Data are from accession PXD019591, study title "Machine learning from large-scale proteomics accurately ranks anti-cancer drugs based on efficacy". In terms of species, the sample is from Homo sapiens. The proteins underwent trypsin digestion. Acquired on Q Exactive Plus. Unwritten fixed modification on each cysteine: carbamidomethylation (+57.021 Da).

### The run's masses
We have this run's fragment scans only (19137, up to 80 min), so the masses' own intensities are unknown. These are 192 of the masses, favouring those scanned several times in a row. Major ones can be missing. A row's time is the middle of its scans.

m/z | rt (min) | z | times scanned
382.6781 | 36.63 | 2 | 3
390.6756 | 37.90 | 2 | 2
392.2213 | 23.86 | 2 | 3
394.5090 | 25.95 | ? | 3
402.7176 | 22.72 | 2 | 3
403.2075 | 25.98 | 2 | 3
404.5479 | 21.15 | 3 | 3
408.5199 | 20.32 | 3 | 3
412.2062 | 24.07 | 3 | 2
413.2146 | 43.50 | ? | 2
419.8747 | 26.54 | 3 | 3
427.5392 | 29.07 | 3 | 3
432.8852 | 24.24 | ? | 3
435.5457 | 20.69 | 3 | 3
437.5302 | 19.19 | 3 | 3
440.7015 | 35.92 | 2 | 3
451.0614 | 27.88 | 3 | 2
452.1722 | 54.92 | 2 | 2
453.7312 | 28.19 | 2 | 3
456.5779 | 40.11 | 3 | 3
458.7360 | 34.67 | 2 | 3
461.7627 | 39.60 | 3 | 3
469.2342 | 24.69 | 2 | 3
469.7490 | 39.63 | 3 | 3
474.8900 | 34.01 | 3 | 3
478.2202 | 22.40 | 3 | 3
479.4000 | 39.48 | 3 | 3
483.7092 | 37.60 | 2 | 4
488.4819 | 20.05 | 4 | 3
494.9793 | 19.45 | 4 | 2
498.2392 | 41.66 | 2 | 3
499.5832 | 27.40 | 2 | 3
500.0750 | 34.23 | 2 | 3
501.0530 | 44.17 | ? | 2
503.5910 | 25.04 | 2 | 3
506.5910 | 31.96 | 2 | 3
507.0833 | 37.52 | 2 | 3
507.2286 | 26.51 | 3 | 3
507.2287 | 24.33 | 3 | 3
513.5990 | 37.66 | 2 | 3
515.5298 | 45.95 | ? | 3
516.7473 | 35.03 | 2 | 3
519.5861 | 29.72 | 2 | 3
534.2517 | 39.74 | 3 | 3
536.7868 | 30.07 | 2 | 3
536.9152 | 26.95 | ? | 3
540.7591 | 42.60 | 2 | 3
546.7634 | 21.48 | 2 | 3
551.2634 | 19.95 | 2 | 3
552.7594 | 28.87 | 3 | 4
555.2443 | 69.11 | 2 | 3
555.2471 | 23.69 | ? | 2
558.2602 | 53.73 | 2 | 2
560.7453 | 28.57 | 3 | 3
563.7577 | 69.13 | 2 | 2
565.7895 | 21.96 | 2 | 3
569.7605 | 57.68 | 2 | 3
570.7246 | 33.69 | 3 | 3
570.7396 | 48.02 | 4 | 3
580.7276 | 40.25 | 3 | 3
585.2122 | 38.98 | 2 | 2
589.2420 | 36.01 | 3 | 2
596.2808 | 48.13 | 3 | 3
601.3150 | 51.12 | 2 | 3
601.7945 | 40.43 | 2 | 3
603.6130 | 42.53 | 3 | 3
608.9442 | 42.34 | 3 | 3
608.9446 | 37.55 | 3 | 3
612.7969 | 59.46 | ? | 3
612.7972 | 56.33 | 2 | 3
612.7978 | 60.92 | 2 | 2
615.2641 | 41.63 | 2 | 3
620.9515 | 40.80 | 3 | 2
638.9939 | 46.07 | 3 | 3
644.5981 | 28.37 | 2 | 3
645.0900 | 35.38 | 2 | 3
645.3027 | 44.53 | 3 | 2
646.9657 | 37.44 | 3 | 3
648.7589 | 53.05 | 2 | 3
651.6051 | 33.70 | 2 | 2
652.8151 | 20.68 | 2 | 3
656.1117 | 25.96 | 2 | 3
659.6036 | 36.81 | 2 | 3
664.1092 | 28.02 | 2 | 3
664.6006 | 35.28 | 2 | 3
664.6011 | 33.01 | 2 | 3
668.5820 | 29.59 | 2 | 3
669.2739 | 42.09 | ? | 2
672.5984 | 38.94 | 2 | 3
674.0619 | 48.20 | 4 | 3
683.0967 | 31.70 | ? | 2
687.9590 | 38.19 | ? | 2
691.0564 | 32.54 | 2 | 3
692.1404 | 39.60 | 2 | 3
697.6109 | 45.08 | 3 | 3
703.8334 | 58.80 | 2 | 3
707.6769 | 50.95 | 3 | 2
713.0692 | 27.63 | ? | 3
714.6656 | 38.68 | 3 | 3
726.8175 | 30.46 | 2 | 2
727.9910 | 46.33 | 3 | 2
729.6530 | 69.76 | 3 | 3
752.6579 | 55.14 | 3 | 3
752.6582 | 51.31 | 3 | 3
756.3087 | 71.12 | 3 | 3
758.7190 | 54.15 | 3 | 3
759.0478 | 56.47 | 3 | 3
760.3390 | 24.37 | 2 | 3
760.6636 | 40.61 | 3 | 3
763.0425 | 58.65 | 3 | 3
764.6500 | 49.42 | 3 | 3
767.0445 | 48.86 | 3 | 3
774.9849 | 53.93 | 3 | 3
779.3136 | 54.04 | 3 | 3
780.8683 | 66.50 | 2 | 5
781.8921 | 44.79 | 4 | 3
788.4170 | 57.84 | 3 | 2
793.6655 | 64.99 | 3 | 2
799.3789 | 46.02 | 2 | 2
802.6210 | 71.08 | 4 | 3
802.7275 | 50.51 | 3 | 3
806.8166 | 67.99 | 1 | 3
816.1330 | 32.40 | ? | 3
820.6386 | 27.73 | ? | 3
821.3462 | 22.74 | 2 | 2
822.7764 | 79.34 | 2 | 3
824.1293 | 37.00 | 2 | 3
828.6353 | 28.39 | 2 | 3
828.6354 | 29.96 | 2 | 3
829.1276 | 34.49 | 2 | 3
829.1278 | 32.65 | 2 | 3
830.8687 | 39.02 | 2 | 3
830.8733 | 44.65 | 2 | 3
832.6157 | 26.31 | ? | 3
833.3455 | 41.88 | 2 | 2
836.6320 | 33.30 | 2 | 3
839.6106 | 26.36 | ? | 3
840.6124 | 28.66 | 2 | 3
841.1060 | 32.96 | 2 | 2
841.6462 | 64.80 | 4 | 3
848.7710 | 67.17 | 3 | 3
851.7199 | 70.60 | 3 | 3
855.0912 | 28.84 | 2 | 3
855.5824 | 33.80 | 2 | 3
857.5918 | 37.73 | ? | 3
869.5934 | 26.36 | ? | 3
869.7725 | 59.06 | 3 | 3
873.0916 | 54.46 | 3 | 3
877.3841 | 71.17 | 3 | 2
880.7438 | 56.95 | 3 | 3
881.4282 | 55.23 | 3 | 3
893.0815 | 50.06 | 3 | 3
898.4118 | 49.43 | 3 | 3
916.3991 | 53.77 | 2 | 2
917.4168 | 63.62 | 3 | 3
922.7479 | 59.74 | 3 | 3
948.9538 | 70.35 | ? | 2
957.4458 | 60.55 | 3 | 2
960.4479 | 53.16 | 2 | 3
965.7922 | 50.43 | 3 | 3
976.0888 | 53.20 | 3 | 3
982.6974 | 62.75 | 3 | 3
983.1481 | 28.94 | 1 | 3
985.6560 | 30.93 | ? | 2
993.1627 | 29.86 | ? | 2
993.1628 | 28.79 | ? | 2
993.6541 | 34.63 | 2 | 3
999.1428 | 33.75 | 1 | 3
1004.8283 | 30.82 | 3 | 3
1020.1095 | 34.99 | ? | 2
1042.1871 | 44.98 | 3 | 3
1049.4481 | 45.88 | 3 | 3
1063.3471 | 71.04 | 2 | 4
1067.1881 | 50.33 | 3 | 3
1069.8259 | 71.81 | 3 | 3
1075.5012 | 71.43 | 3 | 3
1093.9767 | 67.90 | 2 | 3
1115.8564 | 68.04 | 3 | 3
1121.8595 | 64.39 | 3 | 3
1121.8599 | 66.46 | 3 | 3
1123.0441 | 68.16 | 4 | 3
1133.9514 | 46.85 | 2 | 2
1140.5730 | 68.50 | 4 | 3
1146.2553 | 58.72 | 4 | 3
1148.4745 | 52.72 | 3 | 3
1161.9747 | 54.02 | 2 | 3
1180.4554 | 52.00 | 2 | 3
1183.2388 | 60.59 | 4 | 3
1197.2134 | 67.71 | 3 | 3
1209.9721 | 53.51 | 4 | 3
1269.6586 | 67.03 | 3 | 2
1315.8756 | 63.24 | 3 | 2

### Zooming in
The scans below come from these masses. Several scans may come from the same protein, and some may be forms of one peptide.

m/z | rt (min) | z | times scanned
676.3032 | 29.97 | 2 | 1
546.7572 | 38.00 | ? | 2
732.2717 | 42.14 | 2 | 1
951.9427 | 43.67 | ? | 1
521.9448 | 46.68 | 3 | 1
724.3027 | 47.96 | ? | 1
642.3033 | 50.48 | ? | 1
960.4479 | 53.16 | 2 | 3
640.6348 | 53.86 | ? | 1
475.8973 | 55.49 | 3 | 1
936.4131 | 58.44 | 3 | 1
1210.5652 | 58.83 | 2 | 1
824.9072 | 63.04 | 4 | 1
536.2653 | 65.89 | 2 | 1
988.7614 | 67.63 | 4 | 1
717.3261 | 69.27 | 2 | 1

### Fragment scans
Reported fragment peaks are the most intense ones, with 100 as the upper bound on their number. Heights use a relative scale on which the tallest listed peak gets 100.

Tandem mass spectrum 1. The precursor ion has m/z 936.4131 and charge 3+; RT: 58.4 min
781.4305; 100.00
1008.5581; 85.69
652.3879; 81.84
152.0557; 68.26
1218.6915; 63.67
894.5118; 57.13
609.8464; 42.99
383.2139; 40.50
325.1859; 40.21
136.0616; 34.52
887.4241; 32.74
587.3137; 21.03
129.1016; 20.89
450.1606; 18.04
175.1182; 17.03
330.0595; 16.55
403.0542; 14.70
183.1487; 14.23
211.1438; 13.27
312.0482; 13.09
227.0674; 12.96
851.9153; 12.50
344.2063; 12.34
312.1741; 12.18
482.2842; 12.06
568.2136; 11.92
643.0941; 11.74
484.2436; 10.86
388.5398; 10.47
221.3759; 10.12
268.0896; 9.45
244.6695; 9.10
Peaks accounted for:
175.1182  y1 +R
312.1741  y2 +H
383.2139  y3 +A
482.2842  y4 +V
652.3879  y6 +GL
781.4305  y7 +E
894.5118  y8 +L
1008.5581  y9 +N
1218.6915  y11 +PL
609.8464  y11^2+
183.1487  internal PL-CO
211.1438  internal PL
325.1859  internal PLN
Likeliest peptide: EATS[Phospho]DPSRT[Phospho]PEEEPLNLEGLVAHR [very weak, 30%]; EATS[Phospho]DPS[Phospho]RTPEEEPLNLEGLVAHR [very weak, 15%]; EATSDPS[Phospho]RT[Phospho]PEEEPLNLEGLVAHR [very weak, 15%]; EAT[Phospho]SDPSRT[Phospho]PEEEPLNLEGLVAHR [very weak, 10%]
From: Tensin-1 (TNS1, Q9HBL0), if the peptide is right

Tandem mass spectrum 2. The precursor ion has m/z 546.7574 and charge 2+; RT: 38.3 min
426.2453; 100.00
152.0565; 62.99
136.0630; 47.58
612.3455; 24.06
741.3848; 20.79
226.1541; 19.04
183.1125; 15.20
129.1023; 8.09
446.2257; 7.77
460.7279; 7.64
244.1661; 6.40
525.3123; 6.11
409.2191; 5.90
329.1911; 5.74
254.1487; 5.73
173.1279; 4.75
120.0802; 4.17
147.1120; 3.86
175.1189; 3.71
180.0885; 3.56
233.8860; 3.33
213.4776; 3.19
Peaks accounted for:
175.1189  y1 +R
329.1911  y3 +PG
426.2453  y4 +P
525.3123  y5 +V
612.3455  y6 +S
741.3848  y7 +E
409.2191  y4-NH3
254.1487  b3-H3PO4
Likeliest peptide: AS[Phospho]LESVPPGR [very strong, 99%]
From: Tensin-1 (TNS1, Q9HBL0)

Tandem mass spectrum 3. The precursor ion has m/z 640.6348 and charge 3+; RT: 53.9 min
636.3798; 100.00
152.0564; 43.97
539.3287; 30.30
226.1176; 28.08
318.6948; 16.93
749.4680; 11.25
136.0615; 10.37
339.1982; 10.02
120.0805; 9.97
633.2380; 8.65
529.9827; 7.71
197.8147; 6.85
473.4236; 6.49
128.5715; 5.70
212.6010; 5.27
Peaks accounted for:
539.3287  y5
636.3798  y6 +P
318.6948  y6^2+
749.4680  y7 +L
226.1176  internal PQ
120.0805  immonium F
Likeliest peptide: S[Phospho]QSFSEAEPQLPPAPVR [very weak, 35%]; SQS[Phospho]FSEAEPQLPPAPVR [very weak, 15%]; SQSFS[Phospho]EAEPQLPPAPVR [very weak, 10%]
From: Tensin-1 (TNS1, Q9HBL0), if the peptide is right

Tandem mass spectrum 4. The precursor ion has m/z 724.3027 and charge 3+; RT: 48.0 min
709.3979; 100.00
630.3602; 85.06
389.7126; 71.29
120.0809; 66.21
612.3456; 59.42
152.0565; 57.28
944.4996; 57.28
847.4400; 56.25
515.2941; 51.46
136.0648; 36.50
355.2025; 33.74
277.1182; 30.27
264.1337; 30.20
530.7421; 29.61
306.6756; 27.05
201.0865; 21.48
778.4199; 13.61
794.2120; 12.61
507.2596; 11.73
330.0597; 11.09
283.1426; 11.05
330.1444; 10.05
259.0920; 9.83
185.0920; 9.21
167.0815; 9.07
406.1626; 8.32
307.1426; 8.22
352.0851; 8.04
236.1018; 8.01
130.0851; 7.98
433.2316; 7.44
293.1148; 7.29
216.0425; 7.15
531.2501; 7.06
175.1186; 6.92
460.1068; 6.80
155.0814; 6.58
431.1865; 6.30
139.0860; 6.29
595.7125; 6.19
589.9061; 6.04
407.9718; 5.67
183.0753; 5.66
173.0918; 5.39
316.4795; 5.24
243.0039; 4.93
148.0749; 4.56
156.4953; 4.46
Peaks accounted for:
175.1186  y1 +R
515.2941  y5
612.3456  y6 +P
306.6756  y6^2+
709.3979  y7 +P
355.2025  y7^2+
530.7421  y10^2+ +PSS[Phospho]
201.0865  b2 +EA
778.4199  y8-H3PO4
389.7126  y8-H3PO4^2+
433.2316  y9-H3PO4^2+
183.0753  b2-H2O
330.1444  b3-H2O
173.0918  a2
167.0815  internal SP-H2O
185.0920  internal SP
259.0920  internal EE
277.1182  internal FE
406.1626  internal FEE
120.0809  immonium F
Likeliest peptide: EAFEEMEGTSPSS[Phospho]PPPSGVR [strong, 90%]
From: Tensin-1 (TNS1, Q9HBL0)

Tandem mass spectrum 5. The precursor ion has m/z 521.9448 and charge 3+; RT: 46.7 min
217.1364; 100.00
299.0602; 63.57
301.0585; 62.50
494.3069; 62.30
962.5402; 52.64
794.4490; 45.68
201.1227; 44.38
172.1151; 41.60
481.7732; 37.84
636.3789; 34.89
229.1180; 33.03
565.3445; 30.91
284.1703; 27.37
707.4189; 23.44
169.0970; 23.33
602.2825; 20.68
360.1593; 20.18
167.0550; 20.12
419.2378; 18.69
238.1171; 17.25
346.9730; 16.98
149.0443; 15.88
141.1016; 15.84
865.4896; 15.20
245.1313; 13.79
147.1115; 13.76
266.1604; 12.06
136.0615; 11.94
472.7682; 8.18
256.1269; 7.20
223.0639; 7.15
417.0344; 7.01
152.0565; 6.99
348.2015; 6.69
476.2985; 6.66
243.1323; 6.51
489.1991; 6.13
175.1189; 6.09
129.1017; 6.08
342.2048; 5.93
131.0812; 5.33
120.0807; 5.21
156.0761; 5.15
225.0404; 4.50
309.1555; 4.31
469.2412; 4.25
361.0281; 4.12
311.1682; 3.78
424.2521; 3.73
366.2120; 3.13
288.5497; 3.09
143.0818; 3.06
Peaks accounted for:
147.1115  y1 +K
284.1703  y2 +H
494.3069  y4 +PL
565.3445  y5 +A
636.3789  y6 +A
707.4189  y7 +A
794.4490  y8 +S
865.4896  y9 +A
962.5402  y10 +P
481.7732  y10^2+
245.1313  b2 +ML
360.1593  b3 +D
602.2825  b5 +LE
129.1017  y1-H2O
266.1604  y2-H2O
476.2985  y4-H2O
472.7682  y10-H2O^2+
217.1364  a2
141.1016  internal PA-CO
143.0818  internal AA
169.0970  internal PA
201.1227  internal LD-CO
229.1180  internal LD
238.1171  internal PAS-H2O
243.1323  internal LE
256.1269  internal PAS
311.1682  internal AAAP
348.2015  internal PLH
419.2378  internal APLH
469.2412  internal PASAAA
Likeliest peptide: MLDLEPASAAAPLHK [very strong, 99%]
From: Tensin-1 (TNS1, Q9HBL0)

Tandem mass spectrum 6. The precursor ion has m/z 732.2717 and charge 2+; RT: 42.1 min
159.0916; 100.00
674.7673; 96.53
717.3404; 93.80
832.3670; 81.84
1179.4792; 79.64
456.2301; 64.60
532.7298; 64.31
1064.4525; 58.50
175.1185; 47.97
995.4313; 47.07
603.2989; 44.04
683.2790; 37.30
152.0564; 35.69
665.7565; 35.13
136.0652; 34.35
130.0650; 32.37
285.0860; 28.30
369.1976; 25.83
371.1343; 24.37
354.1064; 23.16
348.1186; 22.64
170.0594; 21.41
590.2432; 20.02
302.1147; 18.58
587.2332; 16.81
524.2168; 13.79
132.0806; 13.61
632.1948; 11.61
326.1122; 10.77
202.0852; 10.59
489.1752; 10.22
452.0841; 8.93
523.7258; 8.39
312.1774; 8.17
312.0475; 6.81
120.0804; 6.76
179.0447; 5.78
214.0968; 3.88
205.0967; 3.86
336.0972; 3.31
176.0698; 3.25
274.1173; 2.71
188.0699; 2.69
Peaks accounted for:
175.1185  y1 +R
312.1774  y2 +H
369.1976  y3 +G
456.2301  y4 +S
603.2989  y5 +F
717.3404  y6 +N
832.3670  y7 +D
995.4313  y8 +Y
302.1147  b2 +WD
1064.4525  y9-H3PO4
532.7298  y9-H3PO4^2+
1179.4792  y10-H3PO4
590.2432  y10-H3PO4^2+
371.1343  b3-H3PO4
274.1173  a2
683.2790  prec-H3PO4^2+
120.0804  immonium F
159.0916  immonium W
Likeliest peptide: WDS[Phospho]YDNFSGHR [very strong, 99%]
From: Tensin-1 (TNS1, Q9HBL0)

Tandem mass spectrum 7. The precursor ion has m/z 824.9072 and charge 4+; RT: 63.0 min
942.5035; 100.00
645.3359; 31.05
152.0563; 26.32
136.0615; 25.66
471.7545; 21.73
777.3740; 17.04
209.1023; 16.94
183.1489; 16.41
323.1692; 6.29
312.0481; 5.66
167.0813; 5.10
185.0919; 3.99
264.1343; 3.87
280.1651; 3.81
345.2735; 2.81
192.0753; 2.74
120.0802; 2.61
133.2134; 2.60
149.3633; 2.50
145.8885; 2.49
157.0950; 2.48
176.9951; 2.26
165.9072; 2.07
Peaks accounted for:
645.3359  y5
323.1692  y5^2+
942.5035  y8 +PSL
471.7545  y8^2+
209.1023  b2 +AH
777.3740  b14^2+
157.0950  internal PS-CO
167.0813  internal PS-H2O
185.0919  internal PS
120.0802  immonium F
Likeliest peptide: AHLESLVASRPS[Phospho]PQPLAET[Phospho]PIPSLPEFPR [very weak, 30%]; AHLES[Phospho]LVASRPSPQPLAET[Phospho]PIPSLPEFPR [very weak, 15%]; AHLESLVAS[Phospho]RPSPQPLAET[Phospho]PIPSLPEFPR [very weak, 5%]
From: Tensin-1 (TNS1, Q9HBL0), if the peptide is right

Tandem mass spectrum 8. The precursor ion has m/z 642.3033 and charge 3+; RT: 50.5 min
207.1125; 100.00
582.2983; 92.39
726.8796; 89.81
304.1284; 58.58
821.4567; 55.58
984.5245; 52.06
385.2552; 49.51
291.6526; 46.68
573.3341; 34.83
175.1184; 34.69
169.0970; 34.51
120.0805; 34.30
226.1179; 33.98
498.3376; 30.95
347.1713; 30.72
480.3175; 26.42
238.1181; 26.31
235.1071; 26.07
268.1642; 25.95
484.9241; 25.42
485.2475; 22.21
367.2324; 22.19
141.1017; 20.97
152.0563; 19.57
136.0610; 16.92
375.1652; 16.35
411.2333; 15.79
Peaks accounted for:
175.1184  y1 +R
385.2552  y3 +PL
498.3376  y4 +I
821.4567  y7 +GHE
411.2333  y7^2+
984.5245  y8 +Y
726.8796  y13^2+
235.1071  b2 +SF
304.1284  b3-H3PO4
375.1652  b4-H3PO4
207.1125  a2
141.1017  internal AP-CO
169.0970  internal AP
120.0805  immonium F
Likeliest peptide: SFS[Phospho]APATQAYGHEIPLR [strong, 90%]; S[Phospho]FSAPATQAYGHEIPLR [very weak, 10%]
From: Tensin-1 (TNS1, Q9HBL0)

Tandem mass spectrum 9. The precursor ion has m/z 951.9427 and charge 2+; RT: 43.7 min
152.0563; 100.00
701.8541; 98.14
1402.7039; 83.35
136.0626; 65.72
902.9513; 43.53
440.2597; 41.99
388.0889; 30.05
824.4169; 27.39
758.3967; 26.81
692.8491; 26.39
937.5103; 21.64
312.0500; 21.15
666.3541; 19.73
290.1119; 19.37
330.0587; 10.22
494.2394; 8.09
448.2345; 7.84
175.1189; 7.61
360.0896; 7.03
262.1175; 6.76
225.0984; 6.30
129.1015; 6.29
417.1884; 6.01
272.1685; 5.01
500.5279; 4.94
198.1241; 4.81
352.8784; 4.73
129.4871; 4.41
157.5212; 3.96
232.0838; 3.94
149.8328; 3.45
Peaks accounted for:
175.1189  y1 +R
272.1685  y2 +P
440.2597  y4 +PA
666.3541  y6 +PE
824.4169  y8 +GT
937.5103  y9 +L
1402.7039  y14
701.8541  y14^2+
758.3967  y15^2+ +I
388.0889  b3 +S[Phospho]GY
692.8491  y14-H2O^2+
290.1119  b3-H3PO4
902.9513  prec-H3PO4^2+
225.0984  internal HS
Likeliest peptide: S[Phospho]GYIPSGHSLGTPEPAPR [strong, 90%]
From: Tensin-1 (TNS1, Q9HBL0)

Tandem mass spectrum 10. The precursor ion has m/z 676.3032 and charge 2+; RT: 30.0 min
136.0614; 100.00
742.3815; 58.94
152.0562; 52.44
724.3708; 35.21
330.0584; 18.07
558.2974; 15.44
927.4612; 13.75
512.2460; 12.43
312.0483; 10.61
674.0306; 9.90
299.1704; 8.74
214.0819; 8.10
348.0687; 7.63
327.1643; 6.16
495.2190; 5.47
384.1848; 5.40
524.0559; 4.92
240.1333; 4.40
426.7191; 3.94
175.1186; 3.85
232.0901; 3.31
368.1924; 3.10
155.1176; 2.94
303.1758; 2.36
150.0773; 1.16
Peaks accounted for:
175.1186  y1 +R
303.1758  y2 +Q
558.2974  y5 +PSA
742.3815  y7 +PS
927.4612  y9 +GQ
724.3708  y7-H2O
426.7191  y8-H2O^2+
214.0819  b3-H3PO4
327.1643  b4-H3PO4
384.1848  b5-H3PO4
512.2460  b6-H3PO4
299.1704  internal LGQ
Likeliest peptide: SGS[Phospho]LGQPSPSAQR [moderate, 75%]; S[Phospho]GSLGQPSPSAQR [very weak, 20%]
From: Tensin-1 (TNS1, Q9HBL0)

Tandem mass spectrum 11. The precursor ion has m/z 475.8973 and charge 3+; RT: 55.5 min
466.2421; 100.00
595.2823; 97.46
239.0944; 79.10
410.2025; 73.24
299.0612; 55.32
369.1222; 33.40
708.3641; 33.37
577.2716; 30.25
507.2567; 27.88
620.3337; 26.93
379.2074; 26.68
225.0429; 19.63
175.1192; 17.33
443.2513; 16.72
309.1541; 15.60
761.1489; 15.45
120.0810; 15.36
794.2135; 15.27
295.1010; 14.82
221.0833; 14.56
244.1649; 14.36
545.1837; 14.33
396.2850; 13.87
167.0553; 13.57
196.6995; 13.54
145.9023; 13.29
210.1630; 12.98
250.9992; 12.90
Peaks accounted for:
175.1192  y1 +R
379.2074  y3 +GF
466.2421  y4 +S
595.2823  y5 +E
708.3641  y6 +L
577.2716  y5-H2O
410.2025  b4-H3PO4
507.2567  b5-H3PO4
620.3337  b6-H3PO4
443.2513  internal LLES
120.0810  immonium F
Likeliest peptide: T[Phospho]PTQPLLESGFR [moderate, 80%]; TPT[Phospho]QPLLESGFR [very weak, 15%]
From: Tensin-1 (TNS1, Q9HBL0)

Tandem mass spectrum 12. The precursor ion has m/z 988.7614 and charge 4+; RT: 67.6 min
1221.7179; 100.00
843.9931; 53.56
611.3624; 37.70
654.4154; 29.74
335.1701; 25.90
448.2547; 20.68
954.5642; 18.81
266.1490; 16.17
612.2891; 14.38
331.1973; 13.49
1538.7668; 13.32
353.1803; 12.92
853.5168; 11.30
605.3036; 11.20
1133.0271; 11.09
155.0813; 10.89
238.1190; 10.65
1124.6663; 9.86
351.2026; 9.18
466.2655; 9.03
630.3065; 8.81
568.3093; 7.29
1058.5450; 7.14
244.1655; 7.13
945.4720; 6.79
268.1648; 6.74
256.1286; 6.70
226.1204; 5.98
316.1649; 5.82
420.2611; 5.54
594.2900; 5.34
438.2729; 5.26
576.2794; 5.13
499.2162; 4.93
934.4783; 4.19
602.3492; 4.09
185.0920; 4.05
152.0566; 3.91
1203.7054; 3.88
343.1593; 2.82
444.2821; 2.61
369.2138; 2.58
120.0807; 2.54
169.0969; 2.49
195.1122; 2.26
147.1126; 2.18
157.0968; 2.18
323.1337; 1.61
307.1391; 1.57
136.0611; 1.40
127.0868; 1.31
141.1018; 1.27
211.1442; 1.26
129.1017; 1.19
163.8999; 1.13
Peaks accounted for:
147.1126  y1 +K
244.1655  y2 +P
331.1973  y3 +S
444.2821  y4 +L
654.4154  y6 +PL
853.5168  y8 +AQ
954.5642  y9 +T
1124.6663  y11 +GL
1221.7179  y12 +P
611.3624  y12^2+
843.9931  y17^2+
185.0920  b2 +SP
256.1286  b3 +A
343.1593  b4 +S
630.3065  b7 +SSL
945.4720  b10 +PAF
1058.5450  b11 +L
129.1017  y1-H2O
1203.7054  y12-H2O
238.1190  b3-H2O
499.2162  b6-H2O
157.0968  a2
127.0868  internal PG-CO
141.1018  internal PA-CO
155.0813  internal PG
169.0969  internal PA
195.1122  internal PP
211.1442  internal LP
226.1204  internal PQ
266.1490  internal PPA
268.1648  internal LPG
316.1649  internal PAF
353.1803  internal PPAS
369.2138  internal SLPA
466.2655  internal PPASL
568.3093  internal PGLTAQ
605.3036  internal PPGPQQ
120.0807  immonium F
Likeliest peptide: SPASSSLPAFLPTTHS[Phospho]PPGPQQPPASLPGLTAQPLLSPK [moderate, 70%]; SPASSSLPAFLPT[Phospho]THSPPGPQQPPASLPGLTAQPLLSPK [very weak, 10%]; SPASSSLPAFLPTT[Phospho]HSPPGPQQPPASLPGLTAQPLLSPK [very weak, 10%]
From: Tensin-1 (TNS1, Q9HBL0)

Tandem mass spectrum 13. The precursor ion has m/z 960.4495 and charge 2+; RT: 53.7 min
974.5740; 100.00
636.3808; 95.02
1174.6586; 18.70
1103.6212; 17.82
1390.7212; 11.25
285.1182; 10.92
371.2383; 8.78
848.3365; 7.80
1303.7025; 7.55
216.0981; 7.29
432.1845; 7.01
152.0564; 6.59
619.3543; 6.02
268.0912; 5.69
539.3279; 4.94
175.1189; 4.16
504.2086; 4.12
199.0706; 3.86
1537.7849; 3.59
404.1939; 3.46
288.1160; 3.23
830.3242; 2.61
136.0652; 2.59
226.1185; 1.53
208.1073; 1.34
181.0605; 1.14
Peaks accounted for:
175.1189  y1 +R
371.2383  y3 +PV
539.3279  y5 +PA
636.3808  y6 +P
974.5740  y9 +PQL
1103.6212  y10 +E
1174.6586  y11 +A
1303.7025  y12 +E
1390.7212  y13 +S
1537.7849  y14 +F
216.0981  b2 +SQ
619.3543  y6-NH3
199.0706  b2-NH3
285.1182  b3-H3PO4
432.1845  b4-H3PO4
848.3365  b8-H3PO4
226.1185  internal PQ
288.1160  internal SEA
Likeliest peptide: SQS[Phospho]FSEAEPQLPPAPVR [strong, 95%]
From: Tensin-1 (TNS1, Q9HBL0)

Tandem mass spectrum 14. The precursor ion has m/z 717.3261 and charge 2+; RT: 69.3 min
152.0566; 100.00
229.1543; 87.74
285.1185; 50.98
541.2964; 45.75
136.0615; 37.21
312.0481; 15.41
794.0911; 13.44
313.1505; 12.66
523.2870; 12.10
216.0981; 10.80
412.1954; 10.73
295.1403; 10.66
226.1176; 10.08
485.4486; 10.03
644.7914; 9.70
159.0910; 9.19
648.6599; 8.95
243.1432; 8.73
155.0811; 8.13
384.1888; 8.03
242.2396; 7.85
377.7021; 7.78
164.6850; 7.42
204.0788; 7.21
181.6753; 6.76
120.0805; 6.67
Peaks accounted for:
229.1543  y2 +PL
541.2964  y6
216.0981  b2 +SQ
523.2870  y6-H2O
285.1185  b3-H3PO4
384.1888  b4-H3PO4
155.0811  internal PG
226.1176  internal PGA
313.1505  internal PGAS
412.1954  internal PGAW
159.0910  immonium W
Likeliest peptide: SQS[Phospho]VPGAWPGASPL [strong, 85%]
From: Tensin-1 (TNS1, Q9HBL0)

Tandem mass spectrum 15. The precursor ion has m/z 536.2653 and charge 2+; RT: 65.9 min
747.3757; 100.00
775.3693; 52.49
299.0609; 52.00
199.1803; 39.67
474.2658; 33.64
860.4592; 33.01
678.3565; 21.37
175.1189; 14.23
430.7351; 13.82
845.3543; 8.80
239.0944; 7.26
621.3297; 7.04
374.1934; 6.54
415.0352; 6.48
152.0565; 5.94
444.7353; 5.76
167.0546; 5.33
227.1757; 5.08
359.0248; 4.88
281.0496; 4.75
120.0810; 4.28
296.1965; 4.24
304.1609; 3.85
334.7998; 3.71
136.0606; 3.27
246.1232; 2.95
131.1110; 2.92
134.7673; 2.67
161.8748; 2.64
Peaks accounted for:
175.1189  y1 +R
304.1609  y2 +E
474.2658  y4 +GL
621.3297  y5 +F
678.3565  y6 +G
845.3543  y7 +S[Phospho]
227.1757  b2 +LL
747.3757  y7-H3PO4
374.1934  y7-H3PO4^2+
860.4592  y8-H3PO4
430.7351  y8-H3PO4^2+
296.1965  b3-H3PO4
199.1803  a2
120.0810  immonium F
Likeliest peptide: LLS[Phospho]GFGLER [very strong, 99%]
From: Tensin-1 (TNS1, Q9HBL0)

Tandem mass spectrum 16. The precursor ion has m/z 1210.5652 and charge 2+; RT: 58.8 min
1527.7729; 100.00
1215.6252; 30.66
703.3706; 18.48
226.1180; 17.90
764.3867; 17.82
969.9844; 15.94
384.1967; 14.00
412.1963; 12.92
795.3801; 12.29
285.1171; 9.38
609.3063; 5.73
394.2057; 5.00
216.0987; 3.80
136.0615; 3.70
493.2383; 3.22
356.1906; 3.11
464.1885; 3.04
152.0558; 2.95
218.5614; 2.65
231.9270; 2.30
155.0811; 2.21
Relative to scan 14, the neutral mass is about 986.48 Da heavier. Recurring here: scan 14's b2. Shifted by that mass: that scan's y2 to 1215.6252 (y12 here), y6 to 1527.7729 (y16 here).
Peaks accounted for:
493.2383  y5
703.3706  y7 +PL
1215.6252  y12
1527.7729  y16
764.3867  y16^2+
969.9844  y20^2+
216.0987  b2 +SQ
285.1171  b3-H3PO4
609.3063  b7-H3PO4
795.3801  b8-H3PO4
155.0811  internal PG
226.1180  internal QP
412.1963  internal PGAW
Likeliest peptide: SQS[Phospho]VPGAWPGASPLSSQPLSGSSR [strong, 85%]; S[Phospho]QSVPGAWPGASPLSSQPLSGSSR [very weak, 5%]
From: Tensin-1 (TNS1, Q9HBL0)

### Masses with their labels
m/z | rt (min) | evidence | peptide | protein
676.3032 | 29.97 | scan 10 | SGS[Phospho]LGQPSPSAQR (site uncertain) | TNS1
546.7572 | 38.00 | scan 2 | AS[Phospho]LESVPPGR | TNS1
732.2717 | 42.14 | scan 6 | WDS[Phospho]YDNFSGHR | TNS1
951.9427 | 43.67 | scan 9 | S[Phospho]GYIPSGHSLGTPEPAPR | TNS1
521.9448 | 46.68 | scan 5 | MLDLEPASAAAPLHK | TNS1
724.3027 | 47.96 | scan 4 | EAFEEMEGTSPSS[Phospho]PPPSGVR | TNS1
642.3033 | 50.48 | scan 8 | SFS[Phospho]APATQAYGHEIPLR (site uncertain) | TNS1
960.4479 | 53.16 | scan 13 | SQS[Phospho]FSEAEPQLPPAPVR | TNS1
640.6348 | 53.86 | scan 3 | S[Phospho]QSFSEAEPQLPPAPVR (only a guess) | TNS1, if the peptide is right
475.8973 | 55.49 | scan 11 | T[Phospho]PTQPLLESGFR (site uncertain) | TNS1
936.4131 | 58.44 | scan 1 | EATS[Phospho]DPSRT[Phospho]PEEEPLNLEGLVAHR (only a guess) | TNS1, if the peptide is right
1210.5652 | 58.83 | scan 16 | SQS[Phospho]VPGAWPGASPLSSQPLSGSSR (site uncertain) | TNS1
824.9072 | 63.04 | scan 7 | AHLESLVASRPS[Phospho]PQPLAET[Phospho]PIPSLPEFPR (only a guess) | TNS1, if the peptide is right
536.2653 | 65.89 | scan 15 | LLS[Phospho]GFGLER | TNS1
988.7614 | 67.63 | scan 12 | SPASSSLPAFLPTTHS[Phospho]PPGPQQPPASLPGLTAQPLLSPK (site uncertain) | TNS1
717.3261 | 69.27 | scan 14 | SQS[Phospho]VPGAWPGASPL | TNS1

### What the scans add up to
- Scans 2, 4, 5, 6, 8, 9, 10, 11, 12, 13, 14, 15 and 16: 13 peptides of Tensin-1 (TNS1, Q9HBL0). These scans cover residues 461-471, 568-576, 744-760, 841-879, 889-916, 938-976, 1076-1095, 1150-1166 and 1209-1233 of its 1839 residues. Scans 1, 3 and 7 may belong here too.